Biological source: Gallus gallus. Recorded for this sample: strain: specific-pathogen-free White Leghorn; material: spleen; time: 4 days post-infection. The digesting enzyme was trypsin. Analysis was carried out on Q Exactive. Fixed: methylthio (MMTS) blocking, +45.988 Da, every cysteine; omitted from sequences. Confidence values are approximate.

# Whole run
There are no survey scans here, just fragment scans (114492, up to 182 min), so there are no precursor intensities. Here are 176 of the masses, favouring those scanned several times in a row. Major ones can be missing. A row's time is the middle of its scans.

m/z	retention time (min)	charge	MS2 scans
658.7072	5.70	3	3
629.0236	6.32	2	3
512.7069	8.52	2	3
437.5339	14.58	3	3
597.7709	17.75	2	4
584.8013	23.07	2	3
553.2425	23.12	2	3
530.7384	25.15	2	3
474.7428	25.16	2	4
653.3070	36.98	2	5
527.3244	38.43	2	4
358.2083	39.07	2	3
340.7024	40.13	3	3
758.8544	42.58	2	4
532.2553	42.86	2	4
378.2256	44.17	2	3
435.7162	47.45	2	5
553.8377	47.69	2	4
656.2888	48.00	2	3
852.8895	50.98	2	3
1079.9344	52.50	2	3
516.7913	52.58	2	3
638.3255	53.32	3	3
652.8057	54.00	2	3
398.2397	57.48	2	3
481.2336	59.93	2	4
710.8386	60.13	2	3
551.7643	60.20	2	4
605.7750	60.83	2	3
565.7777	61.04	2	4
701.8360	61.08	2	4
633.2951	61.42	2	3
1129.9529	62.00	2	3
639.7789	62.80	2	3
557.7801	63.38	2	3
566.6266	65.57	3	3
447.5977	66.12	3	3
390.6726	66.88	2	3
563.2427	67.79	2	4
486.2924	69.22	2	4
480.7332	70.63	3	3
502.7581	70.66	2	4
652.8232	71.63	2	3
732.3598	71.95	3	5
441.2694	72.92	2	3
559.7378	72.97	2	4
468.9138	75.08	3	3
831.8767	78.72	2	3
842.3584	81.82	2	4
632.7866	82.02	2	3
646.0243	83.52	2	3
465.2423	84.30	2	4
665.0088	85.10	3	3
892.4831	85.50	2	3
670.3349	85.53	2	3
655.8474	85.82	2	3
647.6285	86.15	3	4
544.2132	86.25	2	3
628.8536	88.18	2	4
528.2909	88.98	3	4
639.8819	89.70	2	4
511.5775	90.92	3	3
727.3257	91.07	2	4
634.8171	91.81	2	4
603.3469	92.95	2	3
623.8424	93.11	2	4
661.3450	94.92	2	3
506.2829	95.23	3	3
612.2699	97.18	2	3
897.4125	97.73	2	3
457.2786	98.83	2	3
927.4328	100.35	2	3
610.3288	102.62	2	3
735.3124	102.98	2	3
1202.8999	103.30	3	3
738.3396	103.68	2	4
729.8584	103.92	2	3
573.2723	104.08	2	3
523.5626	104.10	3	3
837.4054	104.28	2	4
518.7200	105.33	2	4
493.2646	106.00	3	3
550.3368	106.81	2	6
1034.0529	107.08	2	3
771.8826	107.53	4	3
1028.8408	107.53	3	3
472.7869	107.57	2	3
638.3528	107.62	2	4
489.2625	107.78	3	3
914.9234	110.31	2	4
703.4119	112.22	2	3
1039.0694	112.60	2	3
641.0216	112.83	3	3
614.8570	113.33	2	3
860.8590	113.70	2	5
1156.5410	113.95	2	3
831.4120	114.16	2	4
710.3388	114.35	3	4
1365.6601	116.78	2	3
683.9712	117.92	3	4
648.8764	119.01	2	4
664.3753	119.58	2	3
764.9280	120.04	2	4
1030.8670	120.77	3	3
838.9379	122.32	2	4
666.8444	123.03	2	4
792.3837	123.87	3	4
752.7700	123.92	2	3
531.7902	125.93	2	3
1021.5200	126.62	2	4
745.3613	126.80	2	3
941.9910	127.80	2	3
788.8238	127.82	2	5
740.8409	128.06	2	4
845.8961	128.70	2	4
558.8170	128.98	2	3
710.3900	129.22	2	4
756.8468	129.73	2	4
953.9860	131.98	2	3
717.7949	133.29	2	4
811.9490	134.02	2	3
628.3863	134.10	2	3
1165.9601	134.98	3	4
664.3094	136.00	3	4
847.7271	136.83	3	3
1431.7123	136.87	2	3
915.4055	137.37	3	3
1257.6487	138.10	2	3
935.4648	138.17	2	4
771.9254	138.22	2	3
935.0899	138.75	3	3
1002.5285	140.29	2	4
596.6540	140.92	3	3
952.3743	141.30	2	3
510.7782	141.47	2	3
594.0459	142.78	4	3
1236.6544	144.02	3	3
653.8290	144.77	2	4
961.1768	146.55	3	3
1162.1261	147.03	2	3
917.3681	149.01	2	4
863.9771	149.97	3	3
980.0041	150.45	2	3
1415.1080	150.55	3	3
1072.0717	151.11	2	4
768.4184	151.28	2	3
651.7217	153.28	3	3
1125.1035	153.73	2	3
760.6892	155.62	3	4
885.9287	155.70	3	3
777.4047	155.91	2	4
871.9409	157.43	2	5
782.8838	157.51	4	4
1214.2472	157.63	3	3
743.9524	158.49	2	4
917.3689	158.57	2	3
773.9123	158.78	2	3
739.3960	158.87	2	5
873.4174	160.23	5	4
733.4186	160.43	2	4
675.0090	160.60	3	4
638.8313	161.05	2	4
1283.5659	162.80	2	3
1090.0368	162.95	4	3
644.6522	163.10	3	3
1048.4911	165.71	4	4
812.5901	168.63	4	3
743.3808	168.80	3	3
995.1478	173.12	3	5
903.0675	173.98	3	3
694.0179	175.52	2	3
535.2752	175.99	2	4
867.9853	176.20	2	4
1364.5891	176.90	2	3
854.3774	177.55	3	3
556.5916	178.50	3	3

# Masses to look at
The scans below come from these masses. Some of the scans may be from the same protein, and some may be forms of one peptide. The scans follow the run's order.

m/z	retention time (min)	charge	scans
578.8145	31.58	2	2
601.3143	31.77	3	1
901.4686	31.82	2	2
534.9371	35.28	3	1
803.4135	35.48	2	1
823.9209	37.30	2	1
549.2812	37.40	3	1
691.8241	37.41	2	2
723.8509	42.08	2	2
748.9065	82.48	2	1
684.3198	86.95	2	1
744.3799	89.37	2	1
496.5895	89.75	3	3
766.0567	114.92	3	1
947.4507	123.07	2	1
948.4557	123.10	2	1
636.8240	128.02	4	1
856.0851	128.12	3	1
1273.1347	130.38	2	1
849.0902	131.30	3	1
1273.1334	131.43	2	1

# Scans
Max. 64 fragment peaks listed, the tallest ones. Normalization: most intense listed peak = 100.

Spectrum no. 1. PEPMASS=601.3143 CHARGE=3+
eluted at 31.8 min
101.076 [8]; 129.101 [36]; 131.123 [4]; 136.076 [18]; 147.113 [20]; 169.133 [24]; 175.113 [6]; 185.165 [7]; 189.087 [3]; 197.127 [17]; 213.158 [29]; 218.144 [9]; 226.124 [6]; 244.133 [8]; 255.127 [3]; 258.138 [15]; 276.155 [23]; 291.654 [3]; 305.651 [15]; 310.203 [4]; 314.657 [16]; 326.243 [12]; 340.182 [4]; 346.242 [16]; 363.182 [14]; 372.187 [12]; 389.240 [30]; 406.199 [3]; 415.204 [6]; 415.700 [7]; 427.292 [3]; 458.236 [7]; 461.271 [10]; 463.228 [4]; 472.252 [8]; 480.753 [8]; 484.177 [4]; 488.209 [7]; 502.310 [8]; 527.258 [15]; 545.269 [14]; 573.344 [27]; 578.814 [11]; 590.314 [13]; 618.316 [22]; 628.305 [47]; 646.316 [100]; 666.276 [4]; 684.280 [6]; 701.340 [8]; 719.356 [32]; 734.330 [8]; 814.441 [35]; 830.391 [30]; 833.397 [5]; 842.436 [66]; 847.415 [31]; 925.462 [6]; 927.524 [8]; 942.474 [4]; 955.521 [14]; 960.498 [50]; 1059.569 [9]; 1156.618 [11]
Marked peaks:
y1-H2O	129.101
y1	147.113
int. PV-CO	169.133
int. VL-CO	185.165
int. TS	189.087
int. PV	197.127
int. VL	213.158
b6-H2O++	314.657
y3	346.242
b7-H2O++	363.182
b7++	372.187
y7-H2O++	415.204
y7-NH3++	415.700
b4	458.236
y4	461.271
y8++	480.753
b5-H2O	527.258
b5	545.269
y10++	578.814
y5	590.314
a6	618.316
b6-H2O	628.305
b6	646.316
y6-H2O	701.340
y6	719.356
a8	814.441
y7-NH3	830.391
b8	842.436
y7	847.415
a9	927.524
b9	955.521
y8	960.498
y9	1059.569
y10	1156.618
Rank 1: REATSTPVLQEEDKAK (0.99)
From: Protein disulfide-isomerase A3 (PDIA3, Q8JG64)

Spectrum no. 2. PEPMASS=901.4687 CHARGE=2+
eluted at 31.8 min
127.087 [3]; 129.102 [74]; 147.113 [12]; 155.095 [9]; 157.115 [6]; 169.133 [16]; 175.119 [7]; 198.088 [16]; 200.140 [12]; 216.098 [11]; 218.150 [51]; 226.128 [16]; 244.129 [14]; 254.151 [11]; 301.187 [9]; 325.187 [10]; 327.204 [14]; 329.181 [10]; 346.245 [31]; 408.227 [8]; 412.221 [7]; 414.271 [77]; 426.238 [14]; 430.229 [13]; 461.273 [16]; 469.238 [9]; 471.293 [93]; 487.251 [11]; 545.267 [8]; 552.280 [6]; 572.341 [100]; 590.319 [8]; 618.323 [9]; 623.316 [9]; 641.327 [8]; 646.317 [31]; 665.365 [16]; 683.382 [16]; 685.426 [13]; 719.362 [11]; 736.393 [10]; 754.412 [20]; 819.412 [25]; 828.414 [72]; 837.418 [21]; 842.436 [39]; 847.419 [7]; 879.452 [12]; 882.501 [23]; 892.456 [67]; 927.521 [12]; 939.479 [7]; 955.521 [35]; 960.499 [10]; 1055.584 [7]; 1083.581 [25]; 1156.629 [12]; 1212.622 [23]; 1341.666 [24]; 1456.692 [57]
The same neutral mass as scan 1, at another charge and at about the same time. The peaks in common include that scan's y1, y3, y4, y5, y6, y7, y8 and y10.
Marked peaks:
y1-H2O	129.102
y1	147.113
y2-H2O	200.140
y2	218.150
int. DK	244.129
y3	346.245
y4	461.273
b5	545.267
y5	590.319
a6	618.323
b6	646.317
y6	719.362
b15-H2O++	819.412
b15++	828.414
b8	842.436
y7	847.419
prec-H2O++	892.456
a9	927.521
b9	955.521
y8	960.499
a10	1055.584
b10	1083.581
y10	1156.629
b11	1212.622
b12	1341.666
b13	1456.692
Rank 1: REATSTPVLQEEDKAK (0.99)
From: Protein disulfide-isomerase A3 (PDIA3, Q8JG64)

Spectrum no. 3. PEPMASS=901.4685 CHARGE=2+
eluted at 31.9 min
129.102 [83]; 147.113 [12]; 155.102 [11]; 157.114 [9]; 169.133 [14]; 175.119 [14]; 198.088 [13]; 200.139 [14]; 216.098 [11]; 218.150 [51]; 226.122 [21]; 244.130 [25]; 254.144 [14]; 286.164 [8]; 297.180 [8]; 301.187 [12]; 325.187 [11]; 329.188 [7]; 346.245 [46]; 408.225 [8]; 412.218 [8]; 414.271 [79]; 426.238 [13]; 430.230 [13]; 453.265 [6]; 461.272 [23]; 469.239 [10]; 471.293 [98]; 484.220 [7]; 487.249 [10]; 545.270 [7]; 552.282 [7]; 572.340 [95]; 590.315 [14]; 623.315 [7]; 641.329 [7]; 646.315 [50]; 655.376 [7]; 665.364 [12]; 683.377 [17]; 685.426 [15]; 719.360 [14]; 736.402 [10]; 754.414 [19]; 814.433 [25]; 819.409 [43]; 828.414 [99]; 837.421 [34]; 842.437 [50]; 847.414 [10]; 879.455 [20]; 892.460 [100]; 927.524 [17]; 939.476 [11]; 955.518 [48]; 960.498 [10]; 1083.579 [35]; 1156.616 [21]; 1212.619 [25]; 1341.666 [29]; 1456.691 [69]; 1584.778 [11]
The same precursor as scan 2 and at about the same time. Recurring here: that scan's y2, y3, y4, y5, y6, y7, y8 and y10.
Marked peaks:
y1-H2O	129.102
y1	147.113
y2-H2O	200.139
y2	218.150
int. DK	244.130
y3	346.245
y4	461.272
b5	545.270
y5	590.315
b6	646.315
y6	719.360
b15-H2O++	819.409
b15++	828.414
b8	842.437
y7	847.414
prec-H2O++	892.460
a9	927.524
b9	955.518
y8	960.498
b10	1083.579
y10	1156.616
b11	1212.619
b12	1341.666
b13	1456.691
b14	1584.778
Rank 1: REATSTPVLQEEDKAK (0.99)
From: Protein disulfide-isomerase A3 (PDIA3, Q8JG64)

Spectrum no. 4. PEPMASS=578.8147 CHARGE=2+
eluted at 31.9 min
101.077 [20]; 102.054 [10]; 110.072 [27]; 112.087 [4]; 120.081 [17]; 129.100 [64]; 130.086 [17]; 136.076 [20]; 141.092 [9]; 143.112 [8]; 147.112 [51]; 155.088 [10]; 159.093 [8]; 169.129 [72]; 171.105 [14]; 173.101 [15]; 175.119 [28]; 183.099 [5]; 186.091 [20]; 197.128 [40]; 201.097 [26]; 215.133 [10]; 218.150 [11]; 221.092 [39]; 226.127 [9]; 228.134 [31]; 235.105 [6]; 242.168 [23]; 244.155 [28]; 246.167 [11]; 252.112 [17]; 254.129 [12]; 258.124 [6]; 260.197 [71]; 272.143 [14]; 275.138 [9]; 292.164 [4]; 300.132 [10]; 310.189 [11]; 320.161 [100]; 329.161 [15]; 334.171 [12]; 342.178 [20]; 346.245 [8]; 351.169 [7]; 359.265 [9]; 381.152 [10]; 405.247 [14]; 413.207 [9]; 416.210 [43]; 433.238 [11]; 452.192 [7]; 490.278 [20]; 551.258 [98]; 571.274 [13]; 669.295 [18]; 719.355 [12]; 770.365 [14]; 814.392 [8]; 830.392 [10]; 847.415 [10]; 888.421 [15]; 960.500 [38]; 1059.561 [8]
Relative to scan 1, this peptide measures about 645.31 Da lighter. Shared peaks include that scan's y1, y3, y6, y7, y8 and y9. Moved by the same mass: that scan's b8 to 197.128 (b2 here).
Marked peaks:
immonium E	102.054
y1-NH3	130.086
y1	147.112
b2	197.128
y2	218.150
y3	346.245
y6	719.355
y7-NH3	830.392
y7	847.415
y8	960.500
y9	1059.561
Rank 1: PVLQEEDKAK (0.99)
From: Protein disulfide-isomerase A3 (PDIA3, Q8JG64)

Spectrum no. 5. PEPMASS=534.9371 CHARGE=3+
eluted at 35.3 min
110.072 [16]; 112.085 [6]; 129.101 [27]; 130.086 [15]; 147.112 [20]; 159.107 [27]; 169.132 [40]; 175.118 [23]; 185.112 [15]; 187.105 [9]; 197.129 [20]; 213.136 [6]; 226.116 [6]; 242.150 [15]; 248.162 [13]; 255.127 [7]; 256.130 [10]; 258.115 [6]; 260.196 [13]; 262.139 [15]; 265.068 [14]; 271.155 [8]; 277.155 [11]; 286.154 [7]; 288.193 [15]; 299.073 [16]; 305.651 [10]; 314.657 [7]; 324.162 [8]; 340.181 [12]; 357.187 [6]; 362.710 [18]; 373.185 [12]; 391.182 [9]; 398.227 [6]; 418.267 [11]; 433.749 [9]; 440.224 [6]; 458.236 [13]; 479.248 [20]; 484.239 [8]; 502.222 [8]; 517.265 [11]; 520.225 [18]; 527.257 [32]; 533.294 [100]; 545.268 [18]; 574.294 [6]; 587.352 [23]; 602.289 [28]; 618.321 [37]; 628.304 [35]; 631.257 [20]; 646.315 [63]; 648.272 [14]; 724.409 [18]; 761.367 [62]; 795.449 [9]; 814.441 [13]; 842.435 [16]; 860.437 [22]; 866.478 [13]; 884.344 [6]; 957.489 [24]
Compared with scan 1, the neutral mass is about 199.13 Da lighter. Shared peaks include that scan's b4, b5, b6, b8 and y1. Moved by the same mass: scan 1's y4 to 262.139 (y2 here), y5 to 391.182 (y3 here), y6 to 520.225 (y4 here), y8 to 761.367 (y6 here), y9 to 860.437 (y7 here).
Marked peaks:
y1-H2O	129.101
y1-NH3	130.086
y1	147.112
int. PV-CO	169.132
int. PV	197.129
int. LQ	242.150
y2	262.139
b2	286.154
b6-H2O++	314.657
b3	357.187
y3	391.182
b4-H2O	440.224
b4	458.236
y8++	479.248
y4	520.225
b5-H2O	527.257
b5	545.268
a6	618.321
b6-H2O	628.304
y5-NH3	631.257
b6	646.315
y6	761.367
a8	814.441
b8	842.435
y7	860.437
y8	957.489
Rank 1: REATSTPVLQEEDK (0.99)
From: Protein disulfide-isomerase A3 (PDIA3, Q8JG64)

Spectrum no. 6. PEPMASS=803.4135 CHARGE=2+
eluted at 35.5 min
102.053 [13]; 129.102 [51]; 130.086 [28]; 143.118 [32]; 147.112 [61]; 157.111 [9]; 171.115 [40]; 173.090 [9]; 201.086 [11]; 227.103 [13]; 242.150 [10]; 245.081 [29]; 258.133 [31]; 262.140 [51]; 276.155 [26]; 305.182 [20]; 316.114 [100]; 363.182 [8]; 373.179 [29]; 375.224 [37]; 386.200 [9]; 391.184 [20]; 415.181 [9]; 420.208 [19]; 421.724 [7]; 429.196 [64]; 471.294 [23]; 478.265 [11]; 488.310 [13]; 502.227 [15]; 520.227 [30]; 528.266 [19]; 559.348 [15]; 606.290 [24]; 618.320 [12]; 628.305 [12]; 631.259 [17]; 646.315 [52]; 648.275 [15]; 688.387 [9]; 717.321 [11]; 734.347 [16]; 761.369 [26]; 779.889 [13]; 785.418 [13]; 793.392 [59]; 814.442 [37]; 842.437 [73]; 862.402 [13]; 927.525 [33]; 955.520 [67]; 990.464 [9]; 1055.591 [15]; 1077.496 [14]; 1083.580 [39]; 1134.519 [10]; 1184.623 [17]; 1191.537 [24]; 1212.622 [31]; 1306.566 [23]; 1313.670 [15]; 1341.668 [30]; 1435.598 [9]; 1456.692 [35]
Marked peaks:
immonium E	102.053
y1-H2O	129.102
y1-NH3	130.086
y1	147.112
int. EA	201.086
int. LQ	242.150
y2	262.140
b7-H2O++	363.182
y3	391.184
b8++	421.724
b9++	478.265
y4	520.227
a6	618.320
b6-H2O	628.305
y5-NH3	631.259
b6	646.315
y6	761.369
prec-NH3++	793.392
a8	814.442
b8	842.437
a9	927.525
b9	955.520
a10	1055.591
b10	1083.580
a11	1184.623
b11	1212.622
a12	1313.670
b12	1341.668
b13	1456.692
Rank 1: REATSTPVLQEEDK picked at isotope +3 (0.90)
From: Protein disulfide-isomerase A3 (PDIA3, Q8JG64)

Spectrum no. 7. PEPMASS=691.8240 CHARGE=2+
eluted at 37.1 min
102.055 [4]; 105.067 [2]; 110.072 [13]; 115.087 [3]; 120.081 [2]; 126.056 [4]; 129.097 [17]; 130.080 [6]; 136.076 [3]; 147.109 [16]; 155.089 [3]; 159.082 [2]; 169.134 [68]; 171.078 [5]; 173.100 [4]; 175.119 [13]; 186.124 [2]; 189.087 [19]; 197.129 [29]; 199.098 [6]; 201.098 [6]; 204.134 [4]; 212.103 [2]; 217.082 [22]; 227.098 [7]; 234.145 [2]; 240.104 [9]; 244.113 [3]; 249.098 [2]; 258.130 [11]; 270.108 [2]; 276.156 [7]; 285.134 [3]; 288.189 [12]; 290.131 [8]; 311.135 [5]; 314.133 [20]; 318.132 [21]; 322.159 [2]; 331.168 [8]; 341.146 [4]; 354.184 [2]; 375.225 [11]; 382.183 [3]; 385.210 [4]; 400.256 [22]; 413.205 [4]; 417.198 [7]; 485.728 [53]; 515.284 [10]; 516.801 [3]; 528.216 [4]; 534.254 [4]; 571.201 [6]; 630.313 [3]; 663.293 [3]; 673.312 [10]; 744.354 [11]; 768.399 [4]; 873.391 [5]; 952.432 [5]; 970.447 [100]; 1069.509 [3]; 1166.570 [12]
Marked peaks:
immonium E	102.055
int. PV-CO	169.134
a2	189.087
int. PV	197.129
b2	217.082
int. DGP	270.108
b3	314.133
int. PEN	341.146
a4	385.210
y4	400.256
b4	413.205
y9++	485.728
y5	515.284
int. PENN[Deamidated]D	571.201
y6	630.313
y7	744.354
y8	873.391
y9-H2O	952.432
y9	970.447
y10	1069.509
y11	1166.570
Rank 1: SEPVPENN[Deamidated]DGPVK (0.90); SEPVPEN[Deamidated]NDGPVK (0.05)
From: Protein disulfide-isomerase A3 (PDIA3, Q8JG64)

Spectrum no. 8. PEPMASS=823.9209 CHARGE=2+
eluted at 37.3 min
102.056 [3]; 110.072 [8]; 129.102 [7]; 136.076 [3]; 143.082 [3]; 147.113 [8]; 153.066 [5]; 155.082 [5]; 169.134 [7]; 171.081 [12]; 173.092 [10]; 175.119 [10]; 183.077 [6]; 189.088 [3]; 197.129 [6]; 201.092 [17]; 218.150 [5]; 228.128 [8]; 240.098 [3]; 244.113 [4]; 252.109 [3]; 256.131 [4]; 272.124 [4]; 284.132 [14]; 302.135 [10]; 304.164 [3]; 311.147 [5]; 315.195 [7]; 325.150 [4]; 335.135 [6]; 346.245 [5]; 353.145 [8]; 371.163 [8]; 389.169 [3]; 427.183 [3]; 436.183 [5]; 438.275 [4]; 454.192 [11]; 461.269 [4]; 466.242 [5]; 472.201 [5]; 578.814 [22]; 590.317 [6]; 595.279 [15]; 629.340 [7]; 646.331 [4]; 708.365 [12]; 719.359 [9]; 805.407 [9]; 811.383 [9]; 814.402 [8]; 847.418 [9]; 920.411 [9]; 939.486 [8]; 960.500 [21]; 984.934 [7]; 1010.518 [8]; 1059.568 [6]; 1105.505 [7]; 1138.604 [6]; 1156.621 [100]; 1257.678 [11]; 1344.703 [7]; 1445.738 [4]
Marked peaks:
a1	102.056
y1-H2O	129.102
y1	147.113
int. PV-CO	169.134
a2	173.092
b2-H2O	183.077
int. TS	189.088
int. PV	197.129
y2	218.150
b3	302.135
y3	346.245
b4	389.169
int. PVLQ	438.275
y4	461.269
b5-H2O	472.201
y10++	578.814
y5	590.317
y11++	629.340
y6	719.359
y7	847.418
y8	960.500
y9	1059.568
y10-H2O	1138.604
y10	1156.621
y11	1257.678
y12	1344.703
y13	1445.738
Rank 1: EATSTPVLQEEDKAK picked at isotope +1 (0.99)
From: Protein disulfide-isomerase A3 (PDIA3, Q8JG64)

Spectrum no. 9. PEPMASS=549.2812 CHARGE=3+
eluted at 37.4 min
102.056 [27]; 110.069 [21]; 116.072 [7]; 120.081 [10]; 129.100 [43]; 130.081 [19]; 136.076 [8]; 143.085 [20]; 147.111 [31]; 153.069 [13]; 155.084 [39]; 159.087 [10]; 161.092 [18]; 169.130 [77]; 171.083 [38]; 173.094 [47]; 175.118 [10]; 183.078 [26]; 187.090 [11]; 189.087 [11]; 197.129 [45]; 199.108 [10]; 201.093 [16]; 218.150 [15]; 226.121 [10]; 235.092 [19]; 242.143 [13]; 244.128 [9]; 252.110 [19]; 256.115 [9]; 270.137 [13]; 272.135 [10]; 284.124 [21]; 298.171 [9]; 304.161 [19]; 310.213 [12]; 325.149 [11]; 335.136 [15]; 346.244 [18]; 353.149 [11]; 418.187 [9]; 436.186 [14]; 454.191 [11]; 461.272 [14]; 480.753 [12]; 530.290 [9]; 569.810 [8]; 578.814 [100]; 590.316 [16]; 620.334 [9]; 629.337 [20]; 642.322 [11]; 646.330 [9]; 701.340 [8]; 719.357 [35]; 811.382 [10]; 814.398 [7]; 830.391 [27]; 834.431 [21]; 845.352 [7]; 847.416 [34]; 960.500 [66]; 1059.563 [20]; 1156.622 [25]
Relative to scan 1, the neutral mass is about 156.10 Da lighter. Shared peaks include scan 1's y5, y6, y7, y8, y8++, y9, y10 and y10++.
Marked peaks:
a1	102.056
y1	147.111
int. TS-CO	161.092
a2	173.094
b2-H2O	183.078
int. TS	189.087
int. PV	197.129
int. TP	199.108
y2	218.150
int. DK	244.128
b3-H2O	284.124
int. PVL	310.213
y3	346.244
y4	461.272
y8++	480.753
y9++	530.290
y10-H2O++	569.810
y10++	578.814
y5	590.316
y11-H2O++	620.334
y11++	629.337
y6-H2O	701.340
y6	719.357
y7-NH3	830.391
y7	847.416
y8	960.500
y9	1059.563
y10	1156.622
Rank 1: EATSTPVLQEEDKAK (0.99)
From: Protein disulfide-isomerase A3 (PDIA3, Q8JG64)

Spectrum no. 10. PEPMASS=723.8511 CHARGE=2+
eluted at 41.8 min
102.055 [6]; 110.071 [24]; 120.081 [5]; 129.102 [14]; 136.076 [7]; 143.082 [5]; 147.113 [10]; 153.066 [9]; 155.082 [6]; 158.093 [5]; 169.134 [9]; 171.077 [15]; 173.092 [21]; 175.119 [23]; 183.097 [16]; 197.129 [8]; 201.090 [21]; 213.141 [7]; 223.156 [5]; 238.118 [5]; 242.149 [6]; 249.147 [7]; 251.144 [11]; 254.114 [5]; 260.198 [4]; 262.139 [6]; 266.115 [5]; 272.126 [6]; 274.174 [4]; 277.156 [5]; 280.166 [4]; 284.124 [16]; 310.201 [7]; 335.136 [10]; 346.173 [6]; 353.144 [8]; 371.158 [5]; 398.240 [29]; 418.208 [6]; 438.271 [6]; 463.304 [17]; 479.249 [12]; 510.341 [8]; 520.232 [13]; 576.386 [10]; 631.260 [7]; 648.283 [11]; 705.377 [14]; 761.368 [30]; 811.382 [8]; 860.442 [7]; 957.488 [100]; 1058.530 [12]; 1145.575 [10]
Against scan 5, this peptide measures about 156.10 Da lighter. Recurring here: scan 5's y1, y2, y4, y6, y7, y8 and y8++. Moved by the same mass: that scan's b3 to 201.090 (b2 here).
Marked peaks:
a1	102.055
y1-H2O	129.102
y1	147.113
int. PV-CO	169.134
a2	173.092
int. PV	197.129
b2	201.090
int. LQ	242.149
y2	262.139
b3-H2O	284.124
b4-H2O	371.158
int. PVLQ	438.271
y8++	479.249
y4	520.232
y5-NH3	631.260
y5	648.283
y6	761.368
y7	860.442
y8	957.488
y9	1058.530
y10	1145.575
Rank 1: EATSTPVLQEEDK (0.99)
From: Protein disulfide-isomerase A3 (PDIA3, Q8JG64)

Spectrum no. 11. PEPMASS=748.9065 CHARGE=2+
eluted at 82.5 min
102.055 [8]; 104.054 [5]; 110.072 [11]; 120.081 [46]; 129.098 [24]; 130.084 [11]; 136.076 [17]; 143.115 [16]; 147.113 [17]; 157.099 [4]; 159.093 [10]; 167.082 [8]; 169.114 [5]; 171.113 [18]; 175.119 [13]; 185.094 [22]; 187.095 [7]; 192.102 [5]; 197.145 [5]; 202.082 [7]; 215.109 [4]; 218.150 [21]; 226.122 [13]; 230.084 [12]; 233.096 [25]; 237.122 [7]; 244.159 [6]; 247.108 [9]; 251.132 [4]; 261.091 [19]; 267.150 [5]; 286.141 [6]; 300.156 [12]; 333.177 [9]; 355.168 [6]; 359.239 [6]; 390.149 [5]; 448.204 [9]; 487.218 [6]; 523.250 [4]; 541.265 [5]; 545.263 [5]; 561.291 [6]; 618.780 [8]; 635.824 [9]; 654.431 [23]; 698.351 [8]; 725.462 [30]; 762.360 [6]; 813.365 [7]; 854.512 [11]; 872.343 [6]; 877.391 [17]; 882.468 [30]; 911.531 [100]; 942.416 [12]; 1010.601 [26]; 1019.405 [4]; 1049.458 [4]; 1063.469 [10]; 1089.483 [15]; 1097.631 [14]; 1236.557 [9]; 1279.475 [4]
Marked peaks:
immonium E	102.055
b2	171.113
y1	175.119
b3	286.141
y3	359.239
b5	487.218
y6	654.431
y7	725.462
y8	854.512
y9	911.531
y10	1010.601
y11	1097.631
Rank 1: GLDNSVGEAPVVAIR (0.99)
From: Protein disulfide-isomerase A3 (PDIA3, Q8JG64)

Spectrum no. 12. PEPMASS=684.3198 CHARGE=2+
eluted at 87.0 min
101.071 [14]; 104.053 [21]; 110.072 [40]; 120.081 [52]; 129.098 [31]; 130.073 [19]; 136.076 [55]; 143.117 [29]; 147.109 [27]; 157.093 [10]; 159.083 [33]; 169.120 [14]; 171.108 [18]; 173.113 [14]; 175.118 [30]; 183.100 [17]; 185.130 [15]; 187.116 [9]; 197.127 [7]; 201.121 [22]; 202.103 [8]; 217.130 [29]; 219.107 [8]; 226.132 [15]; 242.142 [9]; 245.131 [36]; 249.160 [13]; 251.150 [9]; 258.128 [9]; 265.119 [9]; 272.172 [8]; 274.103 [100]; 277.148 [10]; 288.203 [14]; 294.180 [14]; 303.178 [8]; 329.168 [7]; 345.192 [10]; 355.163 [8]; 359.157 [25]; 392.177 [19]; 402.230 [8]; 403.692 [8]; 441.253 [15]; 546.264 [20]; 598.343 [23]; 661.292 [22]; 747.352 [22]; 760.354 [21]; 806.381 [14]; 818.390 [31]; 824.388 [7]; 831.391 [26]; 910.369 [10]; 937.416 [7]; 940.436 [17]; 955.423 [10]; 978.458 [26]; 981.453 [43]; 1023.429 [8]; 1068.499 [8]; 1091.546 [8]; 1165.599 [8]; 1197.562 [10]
Marked peaks:
immonium Y	136.076
b3	274.103
y7	747.352
y8	818.390
y9	981.453
b10	1023.429
Rank 1: TGDIYACPVGTPK (0.99)
From: Integrin alpha-2 (ITGA2, A0A8V0YFV5)

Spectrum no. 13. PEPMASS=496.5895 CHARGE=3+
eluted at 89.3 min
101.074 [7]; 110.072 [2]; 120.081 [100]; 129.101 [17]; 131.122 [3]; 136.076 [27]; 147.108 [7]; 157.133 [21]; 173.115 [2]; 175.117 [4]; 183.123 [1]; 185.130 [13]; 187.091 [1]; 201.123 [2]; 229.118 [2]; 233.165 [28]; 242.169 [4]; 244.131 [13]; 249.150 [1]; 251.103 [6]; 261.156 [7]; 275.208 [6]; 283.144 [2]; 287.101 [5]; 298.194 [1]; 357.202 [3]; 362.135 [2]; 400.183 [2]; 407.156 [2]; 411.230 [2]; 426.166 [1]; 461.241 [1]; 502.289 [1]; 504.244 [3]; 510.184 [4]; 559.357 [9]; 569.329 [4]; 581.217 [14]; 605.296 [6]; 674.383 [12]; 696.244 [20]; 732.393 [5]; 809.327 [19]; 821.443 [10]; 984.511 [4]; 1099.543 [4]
Marked peaks:
immonium F	120.081
y1-H2O	129.101
immonium Y	136.076
a2	233.165
b2	261.156
y2	275.208
int. DGNL	400.183
int. QDY	407.156
y7++	411.230
int. DYF	426.166
b4	504.244
y5	559.357
y10-H2O++	605.296
y6	674.383
y8	984.511
y9	1099.543
Rank 1: FLQDYFDGNLKK (0.99)
From: Protein disulfide-isomerase A3 (PDIA3, Q8JG64)

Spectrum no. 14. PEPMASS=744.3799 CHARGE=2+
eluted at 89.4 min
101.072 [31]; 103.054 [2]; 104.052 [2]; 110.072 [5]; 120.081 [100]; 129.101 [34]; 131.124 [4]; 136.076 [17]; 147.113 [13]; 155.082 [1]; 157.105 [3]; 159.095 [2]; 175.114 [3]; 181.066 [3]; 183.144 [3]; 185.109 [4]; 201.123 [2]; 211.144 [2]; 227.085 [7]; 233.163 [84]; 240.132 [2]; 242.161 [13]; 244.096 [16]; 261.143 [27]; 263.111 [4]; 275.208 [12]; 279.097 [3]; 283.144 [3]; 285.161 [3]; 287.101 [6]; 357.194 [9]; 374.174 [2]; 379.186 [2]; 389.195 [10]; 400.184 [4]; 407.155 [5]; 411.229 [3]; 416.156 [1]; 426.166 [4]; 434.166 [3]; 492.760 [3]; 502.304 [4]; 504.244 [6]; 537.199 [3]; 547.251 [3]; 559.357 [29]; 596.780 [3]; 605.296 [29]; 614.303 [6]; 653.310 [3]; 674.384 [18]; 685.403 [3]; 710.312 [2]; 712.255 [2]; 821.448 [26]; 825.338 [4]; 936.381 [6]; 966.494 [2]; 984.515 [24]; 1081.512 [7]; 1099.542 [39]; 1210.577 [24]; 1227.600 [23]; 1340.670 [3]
The same neutral mass as scan 13, at another charge and at about the same time. The peaks in common include scan 13's b4, y2, y5, y6, y7++, y8 and y9.
Marked peaks:
immonium Q	101.072
immonium F	120.081
y1-H2O	129.101
immonium Y	136.076
y1	147.113
a2	233.163
y2	275.208
int. DY	279.097
int. DGN	287.101
int. DGNL	400.184
int. QDY	407.155
y7++	411.229
int. DYF	426.166
int. FDGN	434.166
y8++	492.760
b4	504.244
y5	559.357
y10-H2O++	605.296
y10++	614.303
y6	674.384
y7	821.448
y8	984.515
y9	1099.542
y10-NH3	1210.577
y10	1227.600
Rank 1: FLQDYFDGNLKK (0.99)
From: Protein disulfide-isomerase A3 (PDIA3, Q8JG64)

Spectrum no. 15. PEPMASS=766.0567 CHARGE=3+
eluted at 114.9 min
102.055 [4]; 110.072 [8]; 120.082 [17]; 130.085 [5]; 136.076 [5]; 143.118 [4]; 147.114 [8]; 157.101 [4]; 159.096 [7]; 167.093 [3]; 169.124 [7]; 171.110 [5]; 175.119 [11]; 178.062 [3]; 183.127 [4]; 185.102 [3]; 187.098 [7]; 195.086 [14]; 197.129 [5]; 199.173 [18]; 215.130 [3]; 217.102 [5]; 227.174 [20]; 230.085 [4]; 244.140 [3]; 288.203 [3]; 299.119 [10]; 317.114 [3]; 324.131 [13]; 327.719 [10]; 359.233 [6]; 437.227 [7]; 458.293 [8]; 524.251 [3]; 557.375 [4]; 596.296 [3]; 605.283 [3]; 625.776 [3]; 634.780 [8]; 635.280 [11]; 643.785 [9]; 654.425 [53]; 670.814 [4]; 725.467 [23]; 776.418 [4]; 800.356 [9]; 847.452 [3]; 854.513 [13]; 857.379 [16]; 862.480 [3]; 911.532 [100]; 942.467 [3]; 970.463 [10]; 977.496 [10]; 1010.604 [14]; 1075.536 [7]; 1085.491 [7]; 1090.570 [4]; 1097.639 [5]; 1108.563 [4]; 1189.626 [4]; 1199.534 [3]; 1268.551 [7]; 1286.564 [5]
Compared with scan 11, the neutral mass is about 799.35 Da heavier. Recurring here: that scan's y1, y6, y7, y8, y9, y10 and y11. Shifted by that mass: scan 11's b2 to 970.463 (b9 here), b3 to 1085.491 (b10 here), b5 to 1286.564 (b12 here).
Marked peaks:
immonium E	102.055
immonium H	110.072
immonium F	120.082
a2	167.093
y1	175.119
b2	195.086
int. PV	197.129
y2	288.203
b3	324.131
y6++	327.719
b5	524.251
y5	557.375
b12-H2O++	634.780
b6-H2O	635.280
b12++	643.785
y6	654.425
y7	725.467
b7	800.356
y8	854.513
b8	857.379
y9	911.532
a9	942.467
b9	970.463
y10	1010.604
b10	1085.491
y11	1097.639
b11	1199.534
b12-H2O	1268.551
b12	1286.564
Rank 1: GHELSEFGLDNSVGEAPVVAIR (0.99)
From: Protein disulfide-isomerase A3 (PDIA3, Q8JG64)

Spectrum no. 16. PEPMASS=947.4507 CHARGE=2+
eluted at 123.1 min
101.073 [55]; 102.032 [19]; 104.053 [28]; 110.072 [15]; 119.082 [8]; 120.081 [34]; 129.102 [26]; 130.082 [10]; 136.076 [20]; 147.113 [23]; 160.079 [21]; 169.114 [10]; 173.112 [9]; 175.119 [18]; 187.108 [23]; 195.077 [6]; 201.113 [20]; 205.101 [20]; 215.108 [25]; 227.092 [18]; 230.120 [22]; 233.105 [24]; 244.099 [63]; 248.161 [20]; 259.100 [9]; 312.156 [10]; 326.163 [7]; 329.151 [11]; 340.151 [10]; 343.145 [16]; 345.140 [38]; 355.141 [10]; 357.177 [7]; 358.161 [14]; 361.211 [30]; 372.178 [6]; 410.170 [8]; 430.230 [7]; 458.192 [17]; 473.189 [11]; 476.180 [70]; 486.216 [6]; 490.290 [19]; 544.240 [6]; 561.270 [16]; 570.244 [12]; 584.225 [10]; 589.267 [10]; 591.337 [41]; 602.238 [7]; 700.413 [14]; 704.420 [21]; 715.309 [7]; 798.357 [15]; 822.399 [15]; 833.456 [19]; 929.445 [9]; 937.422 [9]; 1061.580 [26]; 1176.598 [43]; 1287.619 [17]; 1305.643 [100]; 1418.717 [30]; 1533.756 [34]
Marked peaks:
immonium M	104.053
y1-H2O	129.102
y1	147.113
a2	205.101
y2	248.161
int. DIE-H2O	340.151
b3-H2O	343.145
int. TQD	345.140
int. QDI	357.177
int. DIE	358.161
int. DIED	473.189
b4	476.180
int. QDIE	486.216
y4	490.290
a5	561.270
b5	589.267
y5	591.337
y6	704.420
y14-H2O++	822.399
y7	833.456
y9	1061.580
y10	1176.598
y11-H2O	1287.619
y11	1305.643
y12	1418.717
y13	1533.756
Rank 1: MTQDIEDIDEITELTK (0.99)
From: Integrin alpha-2 (ITGA2, A0A8V0YFV5)

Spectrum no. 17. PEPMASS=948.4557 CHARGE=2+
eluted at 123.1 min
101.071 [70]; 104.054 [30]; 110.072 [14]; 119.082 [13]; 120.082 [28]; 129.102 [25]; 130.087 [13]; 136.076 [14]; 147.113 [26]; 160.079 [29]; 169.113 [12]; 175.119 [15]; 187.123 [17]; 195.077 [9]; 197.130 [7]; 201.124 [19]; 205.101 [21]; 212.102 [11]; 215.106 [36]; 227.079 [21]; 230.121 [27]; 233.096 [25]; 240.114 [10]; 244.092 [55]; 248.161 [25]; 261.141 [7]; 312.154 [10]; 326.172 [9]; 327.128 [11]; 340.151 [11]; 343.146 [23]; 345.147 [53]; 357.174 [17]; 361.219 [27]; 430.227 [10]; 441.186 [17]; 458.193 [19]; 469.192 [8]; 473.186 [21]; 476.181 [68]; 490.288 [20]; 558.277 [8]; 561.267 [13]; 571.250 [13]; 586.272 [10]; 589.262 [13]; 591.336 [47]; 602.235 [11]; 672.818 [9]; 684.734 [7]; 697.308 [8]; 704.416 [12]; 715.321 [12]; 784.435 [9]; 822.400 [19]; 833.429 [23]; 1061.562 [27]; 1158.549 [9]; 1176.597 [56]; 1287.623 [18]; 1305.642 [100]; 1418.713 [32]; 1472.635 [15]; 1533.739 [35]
Marked peaks:
immonium Q	101.071
immonium M	104.054
y1-H2O	129.102
y1-NH3	130.087
y1	147.113
a2	205.101
b2	233.096
int. QD	244.092
y2	248.161
b3-H2O	343.146
int. QDI	357.174
int. DIED	473.186
b4	476.181
y4	490.288
a5	561.267
b5-H2O	571.250
b5	589.262
y5	591.336
y6	704.416
y14-H2O++	822.400
y9	1061.562
y10	1176.597
y11-H2O	1287.623
y11	1305.642
y12	1418.713
y13	1533.739
Rank 1: MTQDIEDIDEITELTK picked at isotope +2 (0.99)
From: Integrin alpha-2 (ITGA2, A0A8V0YFV5)

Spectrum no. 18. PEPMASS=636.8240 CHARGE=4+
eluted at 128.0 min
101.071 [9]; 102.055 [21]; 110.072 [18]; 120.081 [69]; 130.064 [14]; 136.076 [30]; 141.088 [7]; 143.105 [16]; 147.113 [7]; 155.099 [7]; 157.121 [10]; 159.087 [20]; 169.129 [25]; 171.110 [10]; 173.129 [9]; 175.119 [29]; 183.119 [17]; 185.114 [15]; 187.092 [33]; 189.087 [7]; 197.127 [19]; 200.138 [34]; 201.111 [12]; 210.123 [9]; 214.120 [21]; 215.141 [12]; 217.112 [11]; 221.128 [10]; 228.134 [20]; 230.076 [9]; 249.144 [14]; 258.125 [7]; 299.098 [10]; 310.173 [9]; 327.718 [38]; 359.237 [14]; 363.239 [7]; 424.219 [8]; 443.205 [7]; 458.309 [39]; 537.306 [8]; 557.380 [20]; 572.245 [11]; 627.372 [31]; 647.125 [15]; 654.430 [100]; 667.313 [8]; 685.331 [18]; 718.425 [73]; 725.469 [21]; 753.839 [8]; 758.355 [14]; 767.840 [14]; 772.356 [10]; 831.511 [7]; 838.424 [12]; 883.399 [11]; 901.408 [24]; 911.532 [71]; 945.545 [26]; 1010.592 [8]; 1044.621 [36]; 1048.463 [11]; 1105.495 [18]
Relative to scan 15, this peptide measures about 248.12 Da heavier. Recurring here: that scan's y1, y5, y6, y6++, y7, y9 and y10. Moved by the same mass: scan 15's b2 to 443.205 (b4 here), b3 to 572.245 (b5 here), b5 to 772.356 (b7 here), b7 to 1048.463 (b9 here), b8 to 1105.495 (b10 here).
Marked peaks:
immonium E	102.055
immonium H	110.072
immonium F	120.081
y1	175.119
int. PV	197.127
a2	221.128
int. DN	230.076
y6++	327.718
y3	359.237
y7++	363.239
b4	443.205
y4	458.309
y5	557.380
b5	572.245
y6	654.430
b12++	667.313
b6	685.331
y7	725.469
b14++	767.840
b7	772.356
b8-H2O	883.399
b8	901.408
y9	911.532
y10	1010.592
b9	1048.463
b10	1105.495
Rank 1: TFGHELSEFGLDNSVGEAPVVAIR (0.99)
From: Protein disulfide-isomerase A3 (PDIA3, Q8JG64)

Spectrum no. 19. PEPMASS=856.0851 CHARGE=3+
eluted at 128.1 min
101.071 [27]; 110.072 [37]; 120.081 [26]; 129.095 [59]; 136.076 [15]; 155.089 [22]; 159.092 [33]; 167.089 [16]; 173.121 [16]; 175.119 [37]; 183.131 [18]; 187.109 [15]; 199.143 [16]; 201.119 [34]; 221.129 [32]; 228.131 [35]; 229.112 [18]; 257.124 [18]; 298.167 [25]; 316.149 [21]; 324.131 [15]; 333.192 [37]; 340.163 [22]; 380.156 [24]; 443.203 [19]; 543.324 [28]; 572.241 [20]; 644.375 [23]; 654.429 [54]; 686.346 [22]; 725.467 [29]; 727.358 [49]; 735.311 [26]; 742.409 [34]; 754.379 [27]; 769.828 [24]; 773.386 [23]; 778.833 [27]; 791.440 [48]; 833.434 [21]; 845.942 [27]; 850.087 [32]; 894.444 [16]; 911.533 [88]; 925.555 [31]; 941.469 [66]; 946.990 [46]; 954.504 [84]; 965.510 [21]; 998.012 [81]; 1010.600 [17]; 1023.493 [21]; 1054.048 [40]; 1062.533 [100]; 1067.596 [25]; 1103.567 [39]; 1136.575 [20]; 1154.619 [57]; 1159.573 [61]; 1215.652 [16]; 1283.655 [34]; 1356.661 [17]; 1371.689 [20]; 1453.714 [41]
Marked peaks:
immonium H	110.072
immonium F	120.081
y1	175.119
a2	221.129
int. GHE	324.131
b4	443.203
b5	572.241
y6	654.429
y7	725.467
y21+++	754.379
b14-H2O++	769.828
y22+++	773.386
b14++	778.833
y16++	833.434
prec-H2O+++	850.087
y9	911.533
y18++	941.469
y19++	998.012
y10	1010.600
y20++	1062.533
y22++	1159.573
Rank 1: TFGHELSEFGLDNSVGEAPVVAIR plus a sodium ion in place of a proton (+21.982 Da), site not determined (0.40); anything else (0.60)
From: Protein disulfide-isomerase A3 (PDIA3, Q8JG64), if the peptide is right

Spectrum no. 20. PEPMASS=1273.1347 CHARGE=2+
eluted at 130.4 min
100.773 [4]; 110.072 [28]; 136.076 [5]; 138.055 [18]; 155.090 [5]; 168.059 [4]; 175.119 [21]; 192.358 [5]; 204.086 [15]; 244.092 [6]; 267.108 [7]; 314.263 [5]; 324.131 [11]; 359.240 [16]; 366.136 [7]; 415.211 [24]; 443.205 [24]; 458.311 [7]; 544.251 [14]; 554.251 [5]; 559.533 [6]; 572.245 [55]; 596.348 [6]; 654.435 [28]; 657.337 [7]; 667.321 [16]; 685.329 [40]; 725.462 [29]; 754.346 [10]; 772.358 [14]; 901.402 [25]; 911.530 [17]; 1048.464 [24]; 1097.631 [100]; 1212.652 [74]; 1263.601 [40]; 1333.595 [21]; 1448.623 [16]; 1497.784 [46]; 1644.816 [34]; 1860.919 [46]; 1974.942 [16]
Relative to scan 18, this peptide measures about 0.99 Da heavier. The peaks in common include scan 18's b8, b9, y1, y3, y4, y6, y7 and y9.
Marked peaks:
immonium H	110.072
y1	175.119
int. HE	267.108
int. GHE	324.131
y3	359.240
a4	415.211
b4	443.205
y4	458.311
a5	544.251
b5	572.245
y6	654.435
a6	657.337
b6-H2O	667.321
b6	685.329
y7	725.462
b7-H2O	754.346
b7	772.358
b8	901.402
y9	911.530
b9	1048.464
y11	1097.631
y12	1212.652
b12	1333.595
b13	1448.623
y15	1497.784
y18	1860.919
Rank 1: TFGHELSEFGLDN[Deamidated]SVGEAPVVAIR (0.99)
From: Protein disulfide-isomerase A3 (PDIA3, Q8JG64)

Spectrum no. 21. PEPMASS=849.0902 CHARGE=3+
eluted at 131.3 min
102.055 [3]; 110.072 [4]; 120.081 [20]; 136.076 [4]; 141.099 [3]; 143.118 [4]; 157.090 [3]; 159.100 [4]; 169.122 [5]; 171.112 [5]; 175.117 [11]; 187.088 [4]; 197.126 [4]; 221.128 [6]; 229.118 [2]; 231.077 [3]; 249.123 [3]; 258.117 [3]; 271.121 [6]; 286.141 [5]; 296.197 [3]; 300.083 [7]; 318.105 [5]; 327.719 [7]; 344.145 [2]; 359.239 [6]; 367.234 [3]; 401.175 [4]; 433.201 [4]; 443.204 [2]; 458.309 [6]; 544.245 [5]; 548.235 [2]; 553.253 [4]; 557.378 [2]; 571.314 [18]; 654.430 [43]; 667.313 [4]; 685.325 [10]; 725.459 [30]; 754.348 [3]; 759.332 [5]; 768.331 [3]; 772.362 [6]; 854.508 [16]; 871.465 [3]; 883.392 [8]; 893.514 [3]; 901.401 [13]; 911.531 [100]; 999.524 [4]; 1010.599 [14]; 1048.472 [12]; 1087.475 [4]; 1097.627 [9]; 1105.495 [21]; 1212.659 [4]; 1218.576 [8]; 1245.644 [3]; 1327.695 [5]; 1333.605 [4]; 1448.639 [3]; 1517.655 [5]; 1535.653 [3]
Same neutral mass as scan 20, at another charge. Recurring here: scan 20's y1, y3, y4, y6, y7, y9, y11 and y12.
Marked peaks:
immonium E	102.055
immonium H	110.072
immonium F	120.081
int. GL-CO	143.118
int. GL	171.112
y1	175.117
a2	221.128
int. LD	229.118
b2	249.123
int. GLD	286.141
int. PVV	296.197
y6++	327.719
int. LDN[Deamidated]	344.145
y3	359.239
int. APVV	367.234
b4	443.204
y4	458.309
b10-H2O++	544.245
b10++	553.253
y5	557.378
y6	654.430
b12++	667.313
b6	685.325
y7	725.459
b7-H2O	754.348
b14-H2O++	759.332
b14++	768.331
b7	772.362
y8	854.508
b8-H2O	883.392
y9-H2O	893.514
b8	901.401
y9	911.531
y10	1010.599
b9	1048.472
b10-H2O	1087.475
y11	1097.627
b10	1105.495
y12	1212.659
b11	1218.576
y13	1327.695
b12	1333.605
b13	1448.639
b14-H2O	1517.655
b14	1535.653
Rank 1: TFGHELSEFGLDN[Deamidated]SVGEAPVVAIR (0.99)
From: Protein disulfide-isomerase A3 (PDIA3, Q8JG64)

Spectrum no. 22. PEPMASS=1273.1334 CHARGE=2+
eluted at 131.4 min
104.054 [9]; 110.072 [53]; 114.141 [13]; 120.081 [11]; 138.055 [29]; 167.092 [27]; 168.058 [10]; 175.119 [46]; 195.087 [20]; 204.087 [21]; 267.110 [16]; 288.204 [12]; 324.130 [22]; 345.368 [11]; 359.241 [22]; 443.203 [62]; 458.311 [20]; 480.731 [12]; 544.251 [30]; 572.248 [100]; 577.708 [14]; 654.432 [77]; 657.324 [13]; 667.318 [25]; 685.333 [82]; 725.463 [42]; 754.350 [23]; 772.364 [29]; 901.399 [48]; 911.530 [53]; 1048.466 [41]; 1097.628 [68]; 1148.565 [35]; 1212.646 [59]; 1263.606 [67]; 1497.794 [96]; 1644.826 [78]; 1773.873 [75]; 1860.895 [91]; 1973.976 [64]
The same precursor as scan 20. Recurring here: scan 20's y3, y4, y6, y7, y9, y11, y12 and y15.
Marked peaks:
immonium H	110.072
immonium F	120.081
int. GH-CO	167.092
y1	175.119
int. GH	195.087
int. HE	267.110
y2	288.204
int. GHE	324.130
y3	359.241
b4	443.203
y4	458.311
a5	544.251
b5	572.248
y6	654.432
b12++	667.318
b6	685.333
y7	725.463
b7-H2O	754.350
b7	772.364
b8	901.399
y9	911.530
b9	1048.466
y11	1097.628
y12	1212.646
y15	1497.794
y17	1773.873
Rank 1: TFGHELSEFGLDN[Deamidated]SVGEAPVVAIR (0.99)
From: Protein disulfide-isomerase A3 (PDIA3, Q8JG64)

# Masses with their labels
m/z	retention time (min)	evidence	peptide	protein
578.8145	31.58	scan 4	PVLQEEDKAK	PDIA3
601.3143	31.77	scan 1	REATSTPVLQEEDKAK	PDIA3
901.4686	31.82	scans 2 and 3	REATSTPVLQEEDKAK	PDIA3
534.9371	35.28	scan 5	REATSTPVLQEEDK	PDIA3
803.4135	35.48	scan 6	REATSTPVLQEEDK picked at isotope +3	PDIA3
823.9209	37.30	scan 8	EATSTPVLQEEDKAK picked at isotope +1	PDIA3
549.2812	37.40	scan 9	EATSTPVLQEEDKAK	PDIA3
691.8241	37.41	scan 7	SEPVPENN[Deamidated]DGPVK (site uncertain)	PDIA3
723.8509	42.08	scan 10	EATSTPVLQEEDK	PDIA3
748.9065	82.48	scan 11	GLDNSVGEAPVVAIR	PDIA3
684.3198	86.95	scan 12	TGDIYACPVGTPK	ITGA2
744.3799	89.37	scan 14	FLQDYFDGNLKK	PDIA3
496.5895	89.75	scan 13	FLQDYFDGNLKK	PDIA3
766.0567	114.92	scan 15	GHELSEFGLDNSVGEAPVVAIR	PDIA3
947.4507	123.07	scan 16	MTQDIEDIDEITELTK	ITGA2
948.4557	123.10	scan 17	MTQDIEDIDEITELTK picked at isotope +2	ITGA2
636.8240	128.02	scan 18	TFGHELSEFGLDNSVGEAPVVAIR	PDIA3
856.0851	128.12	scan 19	TFGHELSEFGLDNSVGEAPVVAIR and a sodium ion in place of a proton (+21.982 Da), position not fixed by the fragments (only a guess)	PDIA3, if the peptide is right
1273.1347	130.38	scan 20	TFGHELSEFGLDN[Deamidated]SVGEAPVVAIR	PDIA3
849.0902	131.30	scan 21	TFGHELSEFGLDN[Deamidated]SVGEAPVVAIR	PDIA3
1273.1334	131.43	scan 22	TFGHELSEFGLDN[Deamidated]SVGEAPVVAIR	PDIA3

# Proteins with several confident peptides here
- Scans 1, 2, 3, 4, 5, 6, 7, 8, 9, 10, 11, 13, 14, 15, 18, 20, 21 and 22: 10 peptides of Protein disulfide-isomerase A3 (PDIA3, Q8JG64). These scans cover residues 304-327, 350-361, 365-377 and 480-495 of its 505 residues. Scan 19 may belong here too.
- Scans 12, 16 and 17: 2 peptides of Integrin alpha-2 (ITGA2, A0A8V0YFV5). These scans cover residues 69-81 and 1157-1172 of its 1175 residues.